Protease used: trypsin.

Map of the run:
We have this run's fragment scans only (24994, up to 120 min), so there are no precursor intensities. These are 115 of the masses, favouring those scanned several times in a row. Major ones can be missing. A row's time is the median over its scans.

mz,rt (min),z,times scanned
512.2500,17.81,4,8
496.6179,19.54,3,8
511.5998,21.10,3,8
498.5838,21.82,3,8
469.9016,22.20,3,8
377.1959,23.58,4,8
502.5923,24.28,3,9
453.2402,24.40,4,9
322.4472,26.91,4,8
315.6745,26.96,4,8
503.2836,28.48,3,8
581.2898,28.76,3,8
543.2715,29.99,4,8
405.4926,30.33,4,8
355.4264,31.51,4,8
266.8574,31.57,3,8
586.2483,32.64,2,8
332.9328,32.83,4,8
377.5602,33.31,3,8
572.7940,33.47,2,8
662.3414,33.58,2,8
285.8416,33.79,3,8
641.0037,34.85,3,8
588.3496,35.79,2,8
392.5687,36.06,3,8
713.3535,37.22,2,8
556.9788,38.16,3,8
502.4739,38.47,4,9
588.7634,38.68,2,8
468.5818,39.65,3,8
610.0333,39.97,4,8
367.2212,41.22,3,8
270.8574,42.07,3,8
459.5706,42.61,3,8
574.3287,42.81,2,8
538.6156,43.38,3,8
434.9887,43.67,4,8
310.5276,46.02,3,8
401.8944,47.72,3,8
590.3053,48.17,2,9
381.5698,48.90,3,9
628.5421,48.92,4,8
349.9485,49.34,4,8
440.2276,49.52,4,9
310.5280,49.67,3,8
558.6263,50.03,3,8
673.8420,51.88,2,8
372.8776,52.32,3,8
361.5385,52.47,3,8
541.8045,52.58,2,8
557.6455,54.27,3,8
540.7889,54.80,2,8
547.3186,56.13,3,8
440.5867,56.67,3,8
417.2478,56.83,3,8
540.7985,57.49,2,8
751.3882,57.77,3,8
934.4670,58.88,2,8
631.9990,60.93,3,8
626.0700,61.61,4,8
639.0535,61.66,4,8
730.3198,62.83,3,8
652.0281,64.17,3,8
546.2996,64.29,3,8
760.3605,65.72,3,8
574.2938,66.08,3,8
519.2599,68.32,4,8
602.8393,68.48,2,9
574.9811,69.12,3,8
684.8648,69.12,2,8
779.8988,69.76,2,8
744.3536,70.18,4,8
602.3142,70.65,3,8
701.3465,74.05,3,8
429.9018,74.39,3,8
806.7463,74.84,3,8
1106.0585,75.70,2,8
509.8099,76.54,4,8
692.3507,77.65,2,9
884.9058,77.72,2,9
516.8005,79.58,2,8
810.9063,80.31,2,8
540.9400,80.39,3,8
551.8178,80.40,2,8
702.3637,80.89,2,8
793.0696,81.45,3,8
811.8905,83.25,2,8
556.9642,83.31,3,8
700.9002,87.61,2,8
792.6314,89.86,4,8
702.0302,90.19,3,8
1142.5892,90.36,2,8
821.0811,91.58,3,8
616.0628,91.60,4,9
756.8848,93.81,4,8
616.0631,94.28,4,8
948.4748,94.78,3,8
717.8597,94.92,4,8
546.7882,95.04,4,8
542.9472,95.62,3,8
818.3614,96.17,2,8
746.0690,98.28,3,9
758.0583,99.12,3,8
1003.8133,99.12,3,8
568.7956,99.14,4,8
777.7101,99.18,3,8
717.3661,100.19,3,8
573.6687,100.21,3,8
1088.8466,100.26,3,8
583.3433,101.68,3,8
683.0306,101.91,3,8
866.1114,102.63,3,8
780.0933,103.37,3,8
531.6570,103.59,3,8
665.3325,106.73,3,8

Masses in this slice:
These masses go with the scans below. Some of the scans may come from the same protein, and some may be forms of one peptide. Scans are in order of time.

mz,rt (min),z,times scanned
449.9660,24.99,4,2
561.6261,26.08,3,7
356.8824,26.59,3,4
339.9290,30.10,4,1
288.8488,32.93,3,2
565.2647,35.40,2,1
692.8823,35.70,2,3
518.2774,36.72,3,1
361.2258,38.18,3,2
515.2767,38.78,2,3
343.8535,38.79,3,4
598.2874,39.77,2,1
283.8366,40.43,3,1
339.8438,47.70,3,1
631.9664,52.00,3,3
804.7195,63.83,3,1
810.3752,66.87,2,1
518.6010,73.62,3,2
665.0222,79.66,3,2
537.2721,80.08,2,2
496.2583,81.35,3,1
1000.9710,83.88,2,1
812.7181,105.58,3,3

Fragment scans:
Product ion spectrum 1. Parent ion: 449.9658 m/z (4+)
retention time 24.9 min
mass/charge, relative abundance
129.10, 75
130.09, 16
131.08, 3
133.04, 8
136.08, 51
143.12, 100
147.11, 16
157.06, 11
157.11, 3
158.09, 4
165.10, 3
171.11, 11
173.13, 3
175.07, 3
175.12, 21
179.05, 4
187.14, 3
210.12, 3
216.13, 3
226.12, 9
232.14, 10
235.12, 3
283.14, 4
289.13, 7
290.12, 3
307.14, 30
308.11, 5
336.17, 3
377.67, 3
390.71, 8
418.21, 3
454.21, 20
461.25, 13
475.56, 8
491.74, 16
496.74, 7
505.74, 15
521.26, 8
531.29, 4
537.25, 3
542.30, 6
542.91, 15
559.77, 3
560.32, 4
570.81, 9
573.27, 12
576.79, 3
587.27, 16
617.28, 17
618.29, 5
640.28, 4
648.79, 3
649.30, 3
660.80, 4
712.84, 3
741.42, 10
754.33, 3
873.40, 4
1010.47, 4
Likeliest peptide: GLSDKQREEHYFC[Carbamidomethyl]K 0.99
Ions assigned: 143.12 = a_2, 129.10 = y_1-H2O, 136.08 = Imm-Y, 307.14 = y_2, 454.21 = y_3, 617.28 = y_4, 147.11 = y_1, 130.09 = y_1-NH3, 542.91 = y_12+++, 171.11 = b_2, 133.04 = Imm-C(cam), 475.56 = y_10+++, 289.13 = y_2-H2O, 542.30 = int(KQRE), 308.11 = int(FC[Carbamidomethyl]), 640.28 = y_9-NH3++, 649.30 = y_9++ M+1, 712.84 = y_10++, 754.33 = y_5, 290.12 = y_2-NH3, 648.79 = y_9++, 377.67 = y_5++

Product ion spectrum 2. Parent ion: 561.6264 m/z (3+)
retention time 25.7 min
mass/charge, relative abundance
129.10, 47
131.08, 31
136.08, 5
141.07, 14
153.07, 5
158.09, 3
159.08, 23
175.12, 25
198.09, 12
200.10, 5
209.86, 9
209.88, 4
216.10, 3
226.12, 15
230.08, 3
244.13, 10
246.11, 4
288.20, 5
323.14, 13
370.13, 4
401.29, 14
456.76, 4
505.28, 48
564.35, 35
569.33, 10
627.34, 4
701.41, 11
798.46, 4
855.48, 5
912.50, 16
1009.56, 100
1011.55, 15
Likeliest peptide: ASGTNDKPGGPHYILR 0.99
Ions assigned: 1009.56 = y_9, 505.28 = y_9++, 564.35 = y_4, 131.08 = a_2, 175.12 = y_1, 159.08 = b_2, 912.50 = y_8, 401.29 = y_3, 141.07 = b_2-H2O, 198.09 = b_3-H2O, 701.41 = y_5, 569.33 = y_10++, 244.13 = int(DK), 855.48 = y_7, 288.20 = y_2, 136.08 = Imm-Y, 456.76 = y_8++, 798.46 = y_6, 246.11 = int(SGT), 216.10 = b_3, 230.08 = int(ND), 158.09 = y_1-NH3

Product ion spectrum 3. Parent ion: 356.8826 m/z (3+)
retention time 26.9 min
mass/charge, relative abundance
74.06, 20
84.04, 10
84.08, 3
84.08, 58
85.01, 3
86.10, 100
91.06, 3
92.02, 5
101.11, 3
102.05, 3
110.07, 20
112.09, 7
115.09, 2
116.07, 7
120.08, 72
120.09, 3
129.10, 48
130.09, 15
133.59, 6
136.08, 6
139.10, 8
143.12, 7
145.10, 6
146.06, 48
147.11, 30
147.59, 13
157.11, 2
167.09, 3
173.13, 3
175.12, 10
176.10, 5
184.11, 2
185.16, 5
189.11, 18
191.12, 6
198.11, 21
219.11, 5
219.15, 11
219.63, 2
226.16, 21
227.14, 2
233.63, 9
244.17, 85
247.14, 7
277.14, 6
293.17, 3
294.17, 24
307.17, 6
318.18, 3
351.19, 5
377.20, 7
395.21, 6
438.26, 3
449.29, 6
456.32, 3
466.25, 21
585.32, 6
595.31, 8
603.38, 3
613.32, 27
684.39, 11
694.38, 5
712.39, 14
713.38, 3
Likeliest peptide: IAPTTELVPK 0.90
Ions assigned: 86.10 = Imm-L/I, 244.17 = y_2, 84.08 = Imm-K-NH3, 129.10 = y_1-H2O, 147.11 = y_1, 613.32 = b_6, 226.16 = y_2-H2O, 74.06 = y_1++, 130.09 = y_1-NH3, 84.04 = Imm-E-H2O, 595.31 = b_6-H2O, 585.32 = a_6, 102.05 = Imm-E, 456.32 = y_4, 101.11 = Imm-K, 227.14 = y_2-NH3

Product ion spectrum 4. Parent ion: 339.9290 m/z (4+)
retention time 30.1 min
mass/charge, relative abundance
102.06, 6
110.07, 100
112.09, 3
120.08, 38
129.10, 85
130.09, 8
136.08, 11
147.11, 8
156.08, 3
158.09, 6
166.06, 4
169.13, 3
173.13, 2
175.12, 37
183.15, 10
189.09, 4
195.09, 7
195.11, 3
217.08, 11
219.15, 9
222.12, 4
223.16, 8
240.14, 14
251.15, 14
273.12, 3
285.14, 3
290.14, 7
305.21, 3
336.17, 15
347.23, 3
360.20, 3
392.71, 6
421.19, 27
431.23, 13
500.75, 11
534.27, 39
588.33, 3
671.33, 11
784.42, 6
Likeliest peptide: VEKSELHLMDR 0.99
Ions assigned: 110.07 = Imm-H, 534.27 = y_4, 175.12 = y_1, 421.19 = y_3, 336.17 = y_5++, 251.15 = int(LH), 671.33 = y_5, 217.08 = int(SE), 500.75 = y_8++, 223.16 = int(LH-CO), 290.14 = y_2, 392.71 = y_6++, 102.06 = Imm-E, 158.09 = y_1-NH3, 784.42 = y_6, 189.09 = int(SE-CO), 112.09 = Imm-R-NH3, 273.12 = y_2-NH3

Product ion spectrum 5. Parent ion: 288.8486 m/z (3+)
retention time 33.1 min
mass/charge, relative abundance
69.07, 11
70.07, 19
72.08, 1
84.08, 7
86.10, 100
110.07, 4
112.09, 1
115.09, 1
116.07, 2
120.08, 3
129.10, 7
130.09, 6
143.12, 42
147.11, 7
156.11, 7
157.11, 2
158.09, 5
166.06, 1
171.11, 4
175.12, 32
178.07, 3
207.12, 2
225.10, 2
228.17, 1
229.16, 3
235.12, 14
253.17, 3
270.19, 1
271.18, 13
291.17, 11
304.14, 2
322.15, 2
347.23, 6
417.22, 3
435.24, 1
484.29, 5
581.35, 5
Likeliest peptide: IGLPHSIK 0.99
Ions assigned: 86.10 = Imm-L/I, 143.12 = a_2, 70.07 = Imm-P, 235.12 = int(PH), 291.17 = y_5++, 147.11 = y_1, 129.10 = y_1-H2O, 84.08 = Imm-K-NH3, 347.23 = y_3, 130.09 = y_1-NH3, 581.35 = y_5, 484.29 = y_4, 110.07 = Imm-H, 171.11 = b_2, 207.12 = int(PH-CO), 322.15 = int(PHS), 225.10 = int(HS), 304.14 = int(PHS-H2O), 435.24 = int(LPHS)

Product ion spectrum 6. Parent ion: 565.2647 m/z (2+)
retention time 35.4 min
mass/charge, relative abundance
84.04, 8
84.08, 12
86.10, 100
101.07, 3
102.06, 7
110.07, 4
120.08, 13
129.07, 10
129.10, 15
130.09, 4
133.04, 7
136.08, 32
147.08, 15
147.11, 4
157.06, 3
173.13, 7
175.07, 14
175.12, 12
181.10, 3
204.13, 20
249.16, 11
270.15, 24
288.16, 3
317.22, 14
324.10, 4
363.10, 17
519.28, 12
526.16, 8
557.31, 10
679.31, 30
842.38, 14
Likeliest peptide: SSLYC[Carbamidomethyl]SDIGK 0.99
Ions assigned: 86.10 = Imm-L/I, 136.08 = Imm-Y, 679.31 = y_6, 270.15 = b_3-H2O, 204.13 = y_2, 363.10 = int(C[Carbamidomethyl]SD), 147.08 = a_2, 129.10 = y_1-H2O, 175.07 = b_2, 317.22 = y_3, 842.38 = y_7, 519.28 = y_5, 84.08 = Imm-K-NH3, 526.16 = int(YC[Carbamidomethyl]SD), 133.04 = Imm-C(cam), 130.09 = y_1-NH3, 324.10 = int(YC[Carbamidomethyl]), 147.11 = y_1, 288.16 = b_3, 157.06 = b_2-H2O

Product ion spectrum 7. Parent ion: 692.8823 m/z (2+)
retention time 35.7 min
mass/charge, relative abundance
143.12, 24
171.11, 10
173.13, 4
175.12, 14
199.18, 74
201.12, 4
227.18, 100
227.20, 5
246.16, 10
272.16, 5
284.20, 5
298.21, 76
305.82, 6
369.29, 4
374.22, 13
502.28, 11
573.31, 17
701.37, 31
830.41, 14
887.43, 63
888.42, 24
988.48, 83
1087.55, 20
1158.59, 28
Likeliest peptide: LLAVTGEQAQQAR 0.99
Ions assigned: 227.18 = b_2, 988.48 = y_9, 298.21 = b_3, 199.18 = a_2, 887.43 = y_8, 701.37 = y_6, 1158.59 = y_11, 143.12 = int(AV-CO), 1087.55 = y_10, 573.31 = y_5, 175.12 = y_1, 830.41 = y_7, 374.22 = y_3, 502.28 = y_4, 171.11 = int(AV), 246.16 = y_2, 272.16 = int(AVT), 284.20 = int(LAV), 173.13 = int(VT-CO), 201.12 = int(VT)

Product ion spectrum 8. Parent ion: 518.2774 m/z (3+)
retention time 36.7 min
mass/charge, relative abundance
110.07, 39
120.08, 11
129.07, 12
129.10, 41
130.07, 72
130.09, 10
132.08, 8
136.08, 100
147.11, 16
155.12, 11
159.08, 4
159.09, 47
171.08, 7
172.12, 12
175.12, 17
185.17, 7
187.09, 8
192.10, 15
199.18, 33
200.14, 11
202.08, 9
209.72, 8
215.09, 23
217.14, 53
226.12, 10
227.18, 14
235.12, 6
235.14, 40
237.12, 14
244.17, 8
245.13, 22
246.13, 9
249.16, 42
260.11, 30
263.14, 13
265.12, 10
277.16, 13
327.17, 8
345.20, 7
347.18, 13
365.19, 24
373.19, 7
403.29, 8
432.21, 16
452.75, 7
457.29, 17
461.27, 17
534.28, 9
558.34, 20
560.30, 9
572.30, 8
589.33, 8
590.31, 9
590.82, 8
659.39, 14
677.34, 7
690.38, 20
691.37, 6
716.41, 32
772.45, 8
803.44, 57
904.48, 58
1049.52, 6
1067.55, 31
Likeliest peptide: GAMIIYTSGTTGRPK 0.99
Ions assigned: 136.08 = Imm-Y, 904.48 = y_9, 803.44 = y_8, 129.10 = y_1-H2O, 716.41 = y_7, 1067.55 = y_10, 260.11 = b_3, 558.34 = y_5, 457.29 = y_4, 147.11 = y_1, 659.39 = y_6, 129.07 = b_2, 130.09 = y_1-NH3, 534.28 = y_10++, 590.82 = y_11++, 244.17 = y_2, 373.19 = b_4, 345.20 = a_4, 452.75 = y_9++

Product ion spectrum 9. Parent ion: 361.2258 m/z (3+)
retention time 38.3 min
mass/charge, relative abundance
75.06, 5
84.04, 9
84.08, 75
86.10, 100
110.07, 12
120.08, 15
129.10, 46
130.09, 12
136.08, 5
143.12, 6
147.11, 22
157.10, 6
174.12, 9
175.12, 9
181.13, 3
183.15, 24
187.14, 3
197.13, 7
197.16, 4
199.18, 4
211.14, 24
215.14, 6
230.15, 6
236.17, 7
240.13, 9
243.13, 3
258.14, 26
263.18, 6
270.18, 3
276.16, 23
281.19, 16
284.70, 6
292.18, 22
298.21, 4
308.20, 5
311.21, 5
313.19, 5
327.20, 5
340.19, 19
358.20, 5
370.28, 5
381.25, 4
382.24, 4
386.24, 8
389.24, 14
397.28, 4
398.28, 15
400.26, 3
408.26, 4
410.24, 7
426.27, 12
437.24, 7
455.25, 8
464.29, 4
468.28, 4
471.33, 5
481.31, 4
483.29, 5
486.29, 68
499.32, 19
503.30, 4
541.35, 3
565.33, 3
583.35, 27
Likeliest peptide: TKVGLPPLEK 0.99
Ions assigned: 86.10 = Imm-L/I, 84.08 = Imm-K-NH3, 486.29 = y_4, 129.10 = y_1-H2O, 583.35 = y_5, 258.14 = y_2-H2O, 211.14 = int(LP), 183.15 = int(LP-CO), 276.16 = y_2, 147.11 = y_1, 292.18 = y_5++, 340.19 = int(PLE), 499.32 = b_5, 398.28 = int(KVGL), 389.24 = y_3, 130.09 = y_1-NH3, 84.04 = Imm-E-H2O, 386.24 = b_4, 437.24 = int(PPLE), 230.15 = b_2, 157.10 = int(VG), 215.14 = int(LE-CO), 308.20 = int(LPP), 471.33 = a_5, 311.21 = b_3-H2O, 481.31 = b_5-H2O, 243.13 = int(LE), 565.33 = y_5-H2O, 270.18 = int(VGL)

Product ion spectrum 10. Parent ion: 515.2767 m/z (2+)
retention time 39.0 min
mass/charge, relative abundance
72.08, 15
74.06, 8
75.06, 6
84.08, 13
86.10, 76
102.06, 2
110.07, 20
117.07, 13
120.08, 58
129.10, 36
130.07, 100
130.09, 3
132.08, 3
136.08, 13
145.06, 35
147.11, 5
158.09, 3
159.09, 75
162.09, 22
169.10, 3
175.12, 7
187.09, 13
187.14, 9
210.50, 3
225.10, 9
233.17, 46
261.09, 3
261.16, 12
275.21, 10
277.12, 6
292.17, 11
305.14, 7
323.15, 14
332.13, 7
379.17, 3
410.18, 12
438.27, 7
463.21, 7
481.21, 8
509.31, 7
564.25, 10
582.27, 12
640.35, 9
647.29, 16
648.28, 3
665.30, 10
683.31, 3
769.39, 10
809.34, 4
Likeliest peptide: LFEMAYKK 0.99
Ions assigned: 86.10 = Imm-L/I, 120.08 = Imm-F, 233.17 = a_2, 129.10 = y_1-H2O, 136.08 = Imm-Y, 84.08 = Imm-K-NH3, 261.16 = b_2, 769.39 = y_6, 275.21 = y_2, 640.35 = y_5, 438.27 = y_3, 332.13 = int(EMA), 509.31 = y_4, 147.11 = y_1, 130.09 = y_1-NH3, 102.06 = Imm-E

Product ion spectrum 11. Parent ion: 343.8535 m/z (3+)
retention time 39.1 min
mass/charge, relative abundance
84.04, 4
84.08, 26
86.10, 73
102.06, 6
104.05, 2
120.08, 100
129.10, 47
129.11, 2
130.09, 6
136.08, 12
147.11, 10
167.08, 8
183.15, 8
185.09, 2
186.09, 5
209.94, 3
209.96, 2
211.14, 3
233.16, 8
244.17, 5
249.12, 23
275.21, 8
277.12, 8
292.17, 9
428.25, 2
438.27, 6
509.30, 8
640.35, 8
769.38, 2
Same neutral mass as scan 10, in a different charge state and at about the same time. Recurring here: scan 10's y_1, y_2, y_3, y_4, y_5 and y_6.
Likeliest peptide: LFEMAYKK 0.99
Ions assigned: 120.08 = Imm-F, 86.10 = Imm-L/I, 129.10 = y_1-H2O, 84.08 = Imm-K-NH3, 249.12 = int(FE-CO), 136.08 = Imm-Y, 147.11 = y_1, 292.17 = int(YK), 640.35 = y_5, 509.30 = y_4, 275.21 = y_2, 277.12 = int(FE), 233.16 = a_2, 102.06 = Imm-E, 438.27 = y_3, 130.09 = y_1-NH3, 84.04 = Imm-E-H2O, 769.38 = y_6, 104.05 = Imm-M

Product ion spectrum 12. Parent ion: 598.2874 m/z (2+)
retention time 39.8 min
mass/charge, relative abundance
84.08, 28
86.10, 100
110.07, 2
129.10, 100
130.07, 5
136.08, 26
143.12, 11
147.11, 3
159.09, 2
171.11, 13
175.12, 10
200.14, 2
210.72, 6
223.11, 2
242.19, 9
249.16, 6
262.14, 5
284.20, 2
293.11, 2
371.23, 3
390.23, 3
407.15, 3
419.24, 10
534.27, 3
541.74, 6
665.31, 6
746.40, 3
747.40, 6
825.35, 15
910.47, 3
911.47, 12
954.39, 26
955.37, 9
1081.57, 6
Likeliest peptide: LKEC[Carbamidomethyl]MDMLR 0.99
Ions assigned: 86.10 = Imm-L/I, 84.08 = Imm-K-NH3, 954.39 = y_7, 825.35 = y_6, 175.12 = y_1, 419.24 = y_3, 242.19 = b_2, 541.74 = y_8++, 665.31 = y_5, 534.27 = y_4, 371.23 = b_3

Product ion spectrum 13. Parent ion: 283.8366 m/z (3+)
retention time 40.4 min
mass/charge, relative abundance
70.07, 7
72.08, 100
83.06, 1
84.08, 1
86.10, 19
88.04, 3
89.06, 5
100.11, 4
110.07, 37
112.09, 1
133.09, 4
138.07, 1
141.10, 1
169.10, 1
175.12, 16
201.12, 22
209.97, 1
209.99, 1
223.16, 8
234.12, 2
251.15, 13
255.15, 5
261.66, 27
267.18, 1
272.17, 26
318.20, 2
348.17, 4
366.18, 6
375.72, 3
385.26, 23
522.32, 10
Likeliest peptide: VDLHLPR 0.99
Ions assigned: 72.08 = Imm-V, 110.07 = Imm-H, 261.66 = y_4++, 272.17 = y_2, 385.26 = y_3, 86.10 = Imm-L/I, 175.12 = y_1, 251.15 = int(LH), 522.32 = y_4, 223.16 = int(LH-CO), 70.07 = Imm-P, 366.18 = int(DLH), 255.15 = y_2-NH3, 88.04 = Imm-D, 375.72 = y_6++, 318.20 = y_5++, 112.09 = Imm-R-NH3

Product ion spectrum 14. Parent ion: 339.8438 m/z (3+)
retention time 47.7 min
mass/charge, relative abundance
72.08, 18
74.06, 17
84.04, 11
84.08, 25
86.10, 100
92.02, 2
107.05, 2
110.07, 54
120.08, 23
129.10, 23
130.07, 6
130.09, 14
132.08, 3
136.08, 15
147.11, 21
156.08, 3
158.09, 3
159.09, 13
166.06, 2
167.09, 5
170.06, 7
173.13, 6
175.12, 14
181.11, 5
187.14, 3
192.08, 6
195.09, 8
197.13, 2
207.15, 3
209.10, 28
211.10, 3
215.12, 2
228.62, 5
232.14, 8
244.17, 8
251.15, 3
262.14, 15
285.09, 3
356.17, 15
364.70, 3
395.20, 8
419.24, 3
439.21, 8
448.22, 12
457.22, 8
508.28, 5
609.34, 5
Likeliest peptide: AHFTIWDK 0.99
Ions assigned: 86.10 = Imm-L/I, 110.07 = Imm-H, 209.10 = b_2, 84.08 = Imm-K-NH3, 129.10 = y_1-H2O, 120.08 = Imm-F, 147.11 = y_1, 74.06 = y_1++, 262.14 = y_2, 356.17 = b_3, 130.09 = y_1-NH3, 159.09 = Imm-W, 448.22 = y_3, 457.22 = b_4, 439.21 = b_4-H2O, 181.11 = a_2

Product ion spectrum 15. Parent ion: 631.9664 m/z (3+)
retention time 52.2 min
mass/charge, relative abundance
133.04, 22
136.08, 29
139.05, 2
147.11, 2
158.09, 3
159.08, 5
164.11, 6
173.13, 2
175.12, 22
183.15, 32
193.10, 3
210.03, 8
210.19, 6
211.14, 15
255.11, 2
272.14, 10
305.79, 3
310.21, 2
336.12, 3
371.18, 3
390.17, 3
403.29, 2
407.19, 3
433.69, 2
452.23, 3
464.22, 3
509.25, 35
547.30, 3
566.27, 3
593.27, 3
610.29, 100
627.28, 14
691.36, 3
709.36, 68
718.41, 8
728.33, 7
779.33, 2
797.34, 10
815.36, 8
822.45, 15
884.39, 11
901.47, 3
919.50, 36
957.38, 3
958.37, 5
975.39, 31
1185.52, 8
Likeliest peptide: KYDGYTSC[Carbamidomethyl]PLVTGYNR 0.99
Ions assigned: 610.29 = y_5, 709.36 = y_6, 919.50 = y_8, 509.25 = y_4, 183.15 = int(PL-CO), 975.39 = b_8, 136.08 = Imm-Y, 175.12 = y_1, 133.04 = Imm-C(cam), 822.45 = y_7, 211.14 = int(PL), 627.28 = b_5, 272.14 = y_2-NH3, 797.34 = b_7-H2O, 815.36 = b_7, 1185.52 = b_10, 728.33 = b_6, 958.37 = b_8-NH3, 159.08 = int(TG), 336.12 = int(YDG), 593.27 = b_10++, 407.19 = b_3, 452.23 = y_3, 957.38 = b_8-H2O, 691.36 = y_6-H2O, 371.18 = int(C[Carbamidomethyl]PL), 390.17 = b_3-NH3, 158.09 = y_1-NH3, 464.22 = b_4, 310.21 = int(PLV)

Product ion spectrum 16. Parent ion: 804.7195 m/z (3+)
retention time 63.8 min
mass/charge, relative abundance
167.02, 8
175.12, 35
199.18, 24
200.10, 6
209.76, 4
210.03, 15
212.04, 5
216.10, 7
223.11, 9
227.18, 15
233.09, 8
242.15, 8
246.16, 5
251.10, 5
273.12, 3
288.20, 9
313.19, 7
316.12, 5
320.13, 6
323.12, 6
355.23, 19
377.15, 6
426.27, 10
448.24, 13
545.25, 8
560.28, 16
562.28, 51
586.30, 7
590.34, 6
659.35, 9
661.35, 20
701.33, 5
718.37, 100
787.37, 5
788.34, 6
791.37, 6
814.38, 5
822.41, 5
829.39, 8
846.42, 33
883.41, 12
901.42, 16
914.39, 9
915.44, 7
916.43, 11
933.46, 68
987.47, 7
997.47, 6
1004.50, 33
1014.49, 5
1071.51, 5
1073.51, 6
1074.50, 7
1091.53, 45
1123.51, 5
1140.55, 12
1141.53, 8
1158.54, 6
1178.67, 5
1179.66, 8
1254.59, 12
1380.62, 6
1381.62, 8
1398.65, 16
Likeliest peptide: ILQAC[Carbamidomethyl]GGNSLGSYSASQGVNC[Carbamidomethyl]IR 0.99
Ions assigned: 718.37 = y_6, 933.46 = y_8, 562.28 = y_4, 1091.53 = y_10, 175.12 = y_1, 1004.50 = y_9, 846.42 = y_7, 199.18 = a_2, 661.35 = y_5, 355.23 = b_3, 901.42 = b_9, 1398.65 = y_13, 227.18 = b_2, 448.24 = y_3, 883.41 = b_9-H2O, 1140.55 = b_12-H2O, 1254.59 = y_11, 916.43 = y_8-NH3, 426.27 = b_4, 223.11 = int(SY-CO), 288.20 = y_2, 1141.53 = b_12-NH3, 233.09 = int(SY-H2O), 242.15 = int(LQ), 545.25 = y_4-NH3, 1381.62 = y_13-NH3, 216.10 = int(SQ), 313.19 = int(LQA), 586.30 = b_5, 1074.50 = y_10-NH3, 915.44 = y_8-H2O, 987.47 = y_9-NH3, 1073.51 = y_10-H2O, 1380.62 = y_13-H2O, 791.37 = y_15-NH3++, 997.47 = b_10-NH3, 200.10 = int(QA), 1071.51 = b_11, 251.10 = int(SY), 701.33 = y_6-NH3, 1014.49 = b_10, 814.38 = b_8, 273.12 = int(SQG)

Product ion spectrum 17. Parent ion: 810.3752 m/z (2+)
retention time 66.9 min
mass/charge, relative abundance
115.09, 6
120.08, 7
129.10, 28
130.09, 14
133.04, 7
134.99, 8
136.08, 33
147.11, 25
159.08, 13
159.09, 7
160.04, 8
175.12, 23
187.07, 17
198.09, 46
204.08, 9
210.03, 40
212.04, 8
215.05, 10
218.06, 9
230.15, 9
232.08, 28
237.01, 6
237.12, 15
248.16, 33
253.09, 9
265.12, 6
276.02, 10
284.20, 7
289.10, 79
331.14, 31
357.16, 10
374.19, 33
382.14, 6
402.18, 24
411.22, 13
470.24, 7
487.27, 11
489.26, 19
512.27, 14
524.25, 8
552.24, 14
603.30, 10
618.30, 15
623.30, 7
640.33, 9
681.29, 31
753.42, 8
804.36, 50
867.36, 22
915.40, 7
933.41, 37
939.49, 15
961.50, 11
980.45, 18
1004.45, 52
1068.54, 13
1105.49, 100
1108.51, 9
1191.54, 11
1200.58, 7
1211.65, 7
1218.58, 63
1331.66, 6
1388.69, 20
Likeliest peptide: AC[Carbamidomethyl]GLLTAEGEEWQR 0.90
Ions assigned: 1105.49 = y_9, 289.10 = b_3, 1218.58 = y_10, 1004.45 = y_8, 804.36 = y_6, 933.41 = y_7, 374.19 = a_4, 331.14 = int(C[Carbamidomethyl]GL), 232.08 = b_2, 402.18 = b_4, 175.12 = y_1, 1388.69 = y_12, 489.26 = y_3, 618.30 = y_4, 204.08 = a_2, 218.06 = int(C[Carbamidomethyl]G), 133.04 = Imm-C(cam), 284.20 = int(GLL), 915.40 = y_7-H2O, 159.09 = Imm-W, 1331.66 = y_11
Apparently also in the isolation window: DALDHEWIQTYTK, 2+, precursor 810.39. Ions: 147.11 = y_1, 187.07 = b_2, 248.16 = y_2, 411.22 = y_3, 512.27 = y_4, 552.24 = b_5, 640.33 = y_5, 681.29 = b_6, 867.36 = b_7, 939.49 = y_7, 980.45 = b_8, 1068.54 = y_8, 1108.51 = b_9

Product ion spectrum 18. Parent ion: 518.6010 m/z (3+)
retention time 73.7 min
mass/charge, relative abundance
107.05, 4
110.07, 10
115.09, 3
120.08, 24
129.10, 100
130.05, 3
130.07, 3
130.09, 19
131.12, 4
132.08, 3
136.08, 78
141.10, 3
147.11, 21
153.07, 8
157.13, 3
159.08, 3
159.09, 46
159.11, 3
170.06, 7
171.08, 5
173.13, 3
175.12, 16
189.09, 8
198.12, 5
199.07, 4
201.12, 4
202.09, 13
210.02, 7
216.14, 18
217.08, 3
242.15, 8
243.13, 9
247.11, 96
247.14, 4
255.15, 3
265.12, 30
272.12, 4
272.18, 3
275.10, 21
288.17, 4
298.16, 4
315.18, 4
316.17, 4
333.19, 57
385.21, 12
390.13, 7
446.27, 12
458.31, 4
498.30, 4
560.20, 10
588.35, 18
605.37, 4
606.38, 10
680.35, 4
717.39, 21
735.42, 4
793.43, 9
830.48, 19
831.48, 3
Likeliest peptide: EYDTSKIEAAIWK 0.99
Ions assigned: 129.10 = y_1-H2O, 136.08 = Imm-Y, 333.19 = y_2, 159.09 = Imm-W, 265.12 = a_2, 147.11 = y_1, 275.10 = b_2-H2O, 717.39 = y_6, 130.09 = y_1-NH3, 830.48 = y_7, 216.14 = int(SK), 588.35 = y_5, 385.21 = int(IEAA), 446.27 = y_3, 243.13 = int(IE), 189.09 = int(TS), 390.13 = b_3-H2O, 198.12 = int(SK-H2O), 171.08 = int(TS-H2O), 316.17 = y_2-NH3, 315.18 = y_2-H2O, 272.12 = int(EAA), 199.07 = int(DT-H2O), 217.08 = int(DT)

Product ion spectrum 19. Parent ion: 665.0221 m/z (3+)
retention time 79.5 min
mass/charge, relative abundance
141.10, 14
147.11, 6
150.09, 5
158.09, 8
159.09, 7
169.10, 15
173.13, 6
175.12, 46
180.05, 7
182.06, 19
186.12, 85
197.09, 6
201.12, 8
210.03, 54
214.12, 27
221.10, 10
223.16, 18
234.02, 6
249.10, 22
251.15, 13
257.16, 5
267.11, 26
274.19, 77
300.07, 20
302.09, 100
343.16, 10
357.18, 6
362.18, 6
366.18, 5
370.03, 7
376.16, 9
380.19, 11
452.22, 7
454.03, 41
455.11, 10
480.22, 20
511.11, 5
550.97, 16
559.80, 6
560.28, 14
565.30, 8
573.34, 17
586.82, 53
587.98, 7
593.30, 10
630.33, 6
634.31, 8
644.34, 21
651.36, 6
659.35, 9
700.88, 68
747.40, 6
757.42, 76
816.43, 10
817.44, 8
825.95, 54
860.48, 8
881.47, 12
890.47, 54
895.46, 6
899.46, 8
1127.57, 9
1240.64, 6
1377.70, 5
Likeliest peptide: NVEHIIDSLRNEGIEVR 0.99
Ions assigned: 186.12 = a_2, 274.19 = y_2, 757.42 = y_13++, 700.88 = y_12++, 890.47 = y_15++, 825.95 = y_14++, 586.82 = y_10++, 175.12 = y_1, 214.12 = b_2, 267.11 = int(EH), 249.10 = int(EH-H2O), 644.34 = y_11++, 480.22 = b_4, 223.16 = int(HI-CO), 573.34 = y_5, 550.97 = y_14+++, 251.15 = int(HI), 881.47 = y_15-H2O++, 380.19 = int(EHI), 816.43 = y_7, 343.16 = b_3, 593.30 = b_5, 158.09 = y_1-NH3, 817.44 = y_14-NH3++, 201.12 = int(SL), 452.22 = a_4, 197.09 = b_2-NH3, 362.18 = int(EHI-H2O), 173.13 = int(SL-CO), 366.18 = int(VEH), 257.16 = y_2-NH3

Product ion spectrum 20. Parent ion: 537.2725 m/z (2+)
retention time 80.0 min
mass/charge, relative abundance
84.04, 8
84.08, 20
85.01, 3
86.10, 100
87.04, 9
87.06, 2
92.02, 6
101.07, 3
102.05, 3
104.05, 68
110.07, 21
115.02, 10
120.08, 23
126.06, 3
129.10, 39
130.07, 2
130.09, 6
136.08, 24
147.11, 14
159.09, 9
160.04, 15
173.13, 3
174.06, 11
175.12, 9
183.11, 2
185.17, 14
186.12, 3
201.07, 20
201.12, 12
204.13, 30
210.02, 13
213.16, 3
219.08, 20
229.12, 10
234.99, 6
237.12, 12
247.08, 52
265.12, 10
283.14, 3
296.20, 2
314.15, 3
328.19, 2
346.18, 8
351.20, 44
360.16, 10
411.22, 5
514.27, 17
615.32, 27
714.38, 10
Likeliest peptide: MDLVTYFGK 0.99
Ions assigned: 86.10 = Imm-L/I, 104.05 = Imm-M, 247.08 = b_2, 351.20 = y_3, 129.10 = y_1-H2O, 204.13 = y_2, 615.32 = y_5, 136.08 = Imm-Y, 120.08 = Imm-F, 219.08 = a_2, 84.08 = Imm-K-NH3, 514.27 = y_4, 147.11 = y_1, 185.17 = int(LV-CO), 201.12 = int(VT), 237.12 = int(TY-CO), 360.16 = b_3, 714.38 = y_6, 265.12 = int(TY), 229.12 = int(DL), 130.09 = y_1-NH3, 213.16 = int(LV), 186.12 = y_2-H2O, 173.13 = int(VT-CO), 328.19 = int(DLV), 183.11 = int(VT-H2O)

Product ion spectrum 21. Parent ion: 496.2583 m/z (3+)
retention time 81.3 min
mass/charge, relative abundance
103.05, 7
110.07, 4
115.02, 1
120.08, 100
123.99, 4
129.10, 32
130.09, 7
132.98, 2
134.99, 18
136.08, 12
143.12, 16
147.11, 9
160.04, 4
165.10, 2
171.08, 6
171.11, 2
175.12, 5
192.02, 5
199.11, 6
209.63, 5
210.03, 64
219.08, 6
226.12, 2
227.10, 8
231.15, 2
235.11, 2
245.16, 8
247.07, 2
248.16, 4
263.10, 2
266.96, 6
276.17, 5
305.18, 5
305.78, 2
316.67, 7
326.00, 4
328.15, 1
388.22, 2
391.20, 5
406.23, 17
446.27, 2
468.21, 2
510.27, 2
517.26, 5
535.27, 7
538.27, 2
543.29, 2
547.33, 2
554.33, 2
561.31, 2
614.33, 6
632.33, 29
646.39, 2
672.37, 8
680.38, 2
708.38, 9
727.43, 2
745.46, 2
Likeliest peptide: GLFKDFFPETGTK 0.99
Ions assigned: 120.08 = Imm-F, 129.10 = y_1-H2O, 632.33 = y_6, 406.23 = y_4, 143.12 = a_2, 708.38 = b_6, 147.11 = y_1, 227.10 = int(PE), 130.09 = y_1-NH3, 535.27 = y_5, 316.67 = y_6++, 199.11 = int(PE-CO), 391.20 = int(FKD), 305.18 = y_3, 276.17 = int(FK), 517.26 = y_5-H2O, 248.16 = y_2, 446.27 = b_4, 171.11 = b_2, 543.29 = b_5-H2O, 680.38 = a_6, 561.31 = b_5, 388.22 = y_4-H2O, 538.27 = int(FKDF), 235.11 = int(DF-CO), 263.10 = int(DF), 328.15 = int(PET)

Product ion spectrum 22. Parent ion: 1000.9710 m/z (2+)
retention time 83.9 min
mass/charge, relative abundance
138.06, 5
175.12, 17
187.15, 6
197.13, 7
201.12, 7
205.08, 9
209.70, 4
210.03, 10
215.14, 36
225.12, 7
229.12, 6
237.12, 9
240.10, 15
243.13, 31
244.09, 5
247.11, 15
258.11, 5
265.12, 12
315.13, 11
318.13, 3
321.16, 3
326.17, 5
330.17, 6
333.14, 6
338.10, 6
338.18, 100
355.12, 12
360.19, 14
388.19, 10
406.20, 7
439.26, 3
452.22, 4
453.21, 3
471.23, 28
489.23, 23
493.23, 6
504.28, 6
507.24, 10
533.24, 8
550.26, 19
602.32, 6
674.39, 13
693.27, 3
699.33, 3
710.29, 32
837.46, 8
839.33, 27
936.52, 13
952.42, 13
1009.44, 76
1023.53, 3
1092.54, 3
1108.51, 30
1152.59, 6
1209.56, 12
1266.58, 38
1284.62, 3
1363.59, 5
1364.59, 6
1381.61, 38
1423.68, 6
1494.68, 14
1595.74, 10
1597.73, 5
Likeliest peptide: ELYTLDGTVGIEC[Carbamidomethyl]PDYR 0.99
Ions assigned: 338.18 = y_2, 1009.44 = y_8, 1266.58 = y_11, 1381.61 = y_12, 215.14 = a_2, 710.29 = y_5, 243.13 = b_2, 1108.51 = y_9, 839.33 = y_6, 489.23 = b_4-H2O, 550.26 = y_4, 175.12 = y_1, 247.11 = int(YT-H2O), 1494.68 = y_13, 952.42 = y_7, 265.12 = int(YT), 1209.56 = y_10, 1595.74 = y_14, 507.24 = b_4, 388.19 = b_3-H2O, 237.12 = int(YT-CO), 533.24 = y_4-NH3, 406.20 = b_3, 225.12 = b_2-H2O, 201.12 = int(TV), 330.17 = int(TLD), 493.23 = int(YTLD), 229.12 = int(LD), 1364.59 = y_12-NH3, 602.32 = b_5-H2O, 1363.59 = y_12-H2O, 321.16 = y_2-NH3, 453.21 = y_3, 693.27 = y_5-NH3

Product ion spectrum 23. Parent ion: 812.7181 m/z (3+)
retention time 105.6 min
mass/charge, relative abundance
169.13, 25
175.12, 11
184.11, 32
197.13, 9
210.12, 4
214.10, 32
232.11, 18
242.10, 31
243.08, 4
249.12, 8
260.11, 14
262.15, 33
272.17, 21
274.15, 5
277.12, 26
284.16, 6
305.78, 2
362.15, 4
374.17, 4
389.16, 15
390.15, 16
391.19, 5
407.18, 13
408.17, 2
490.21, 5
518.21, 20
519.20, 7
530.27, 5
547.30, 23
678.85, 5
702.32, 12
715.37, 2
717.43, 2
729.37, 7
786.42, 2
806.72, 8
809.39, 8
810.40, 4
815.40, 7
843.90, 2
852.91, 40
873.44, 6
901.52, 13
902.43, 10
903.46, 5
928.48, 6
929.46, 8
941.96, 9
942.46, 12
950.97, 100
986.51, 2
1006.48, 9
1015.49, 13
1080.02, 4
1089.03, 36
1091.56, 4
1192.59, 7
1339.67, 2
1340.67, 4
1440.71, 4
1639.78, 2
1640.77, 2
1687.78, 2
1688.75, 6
Likeliest peptide: QMFEPVSC[Carbamidomethyl]TFTYLLGDRESR 0.99
Ions assigned: 950.97 = y_16++, 852.91 = y_14++, 1089.03 = y_18++, 262.15 = y_2, 242.10 = b_2-H2O, 277.12 = int(FE), 169.13 = int(PV-CO), 547.30 = y_4, 518.21 = b_4-H2O, 232.11 = a_2, 390.15 = b_3-NH3, 389.16 = b_3-H2O, 260.11 = b_2, 1015.49 = y_17++, 407.18 = b_3, 702.32 = y_6-NH3, 942.46 = y_16-NH3++, 175.12 = y_1, 902.43 = y_15++, 197.13 = int(PV), 941.96 = y_16-H2O++, 1006.48 = y_17-H2O++, 806.72 = p-H2O+++, 809.39 = y_13++, 249.12 = int(TF), 1192.59 = y_10-NH3, 729.37 = y_12++, 815.40 = y_7-NH3, 928.48 = y_8-NH3, 284.16 = int(PVS), 530.27 = y_4-NH3, 391.19 = y_3, 274.15 = y_4++, 678.85 = y_11++, 374.17 = int(FEP), 1080.02 = y_18-H2O++, 1440.71 = y_12-NH3, 1091.56 = y_9-NH3, 243.08 = b_2-NH3, 1339.67 = y_11-NH3, 1687.78 = y_14-NH3, 843.90 = y_14-H2O++

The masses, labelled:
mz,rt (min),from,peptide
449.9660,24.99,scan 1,GLSDKQREEHYFC[Carbamidomethyl]K
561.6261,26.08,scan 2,ASGTNDKPGGPHYILR
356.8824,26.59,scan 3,IAPTTELVPK
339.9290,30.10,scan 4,VEKSELHLMDR
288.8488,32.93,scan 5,IGLPHSIK
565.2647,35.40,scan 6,SSLYC[Carbamidomethyl]SDIGK
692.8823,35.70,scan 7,LLAVTGEQAQQAR
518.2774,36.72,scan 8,GAMIIYTSGTTGRPK
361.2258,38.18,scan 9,TKVGLPPLEK
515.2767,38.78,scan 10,LFEMAYKK
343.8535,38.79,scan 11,LFEMAYKK
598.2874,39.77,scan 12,LKEC[Carbamidomethyl]MDMLR
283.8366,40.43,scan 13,VDLHLPR
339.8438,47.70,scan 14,AHFTIWDK
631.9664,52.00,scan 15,KYDGYTSC[Carbamidomethyl]PLVTGYNR
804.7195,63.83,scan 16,ILQAC[Carbamidomethyl]GGNSLGSYSASQGVNC[Carbamidomethyl]IR
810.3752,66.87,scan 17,AC[Carbamidomethyl]GLLTAEGEEWQR
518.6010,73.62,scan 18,EYDTSKIEAAIWK
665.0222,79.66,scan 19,NVEHIIDSLRNEGIEVR
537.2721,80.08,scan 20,MDLVTYFGK
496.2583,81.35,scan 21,GLFKDFFPETGTK
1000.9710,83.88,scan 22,ELYTLDGTVGIEC[Carbamidomethyl]PDYR
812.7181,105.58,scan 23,QMFEPVSC[Carbamidomethyl]TFTYLLGDRESR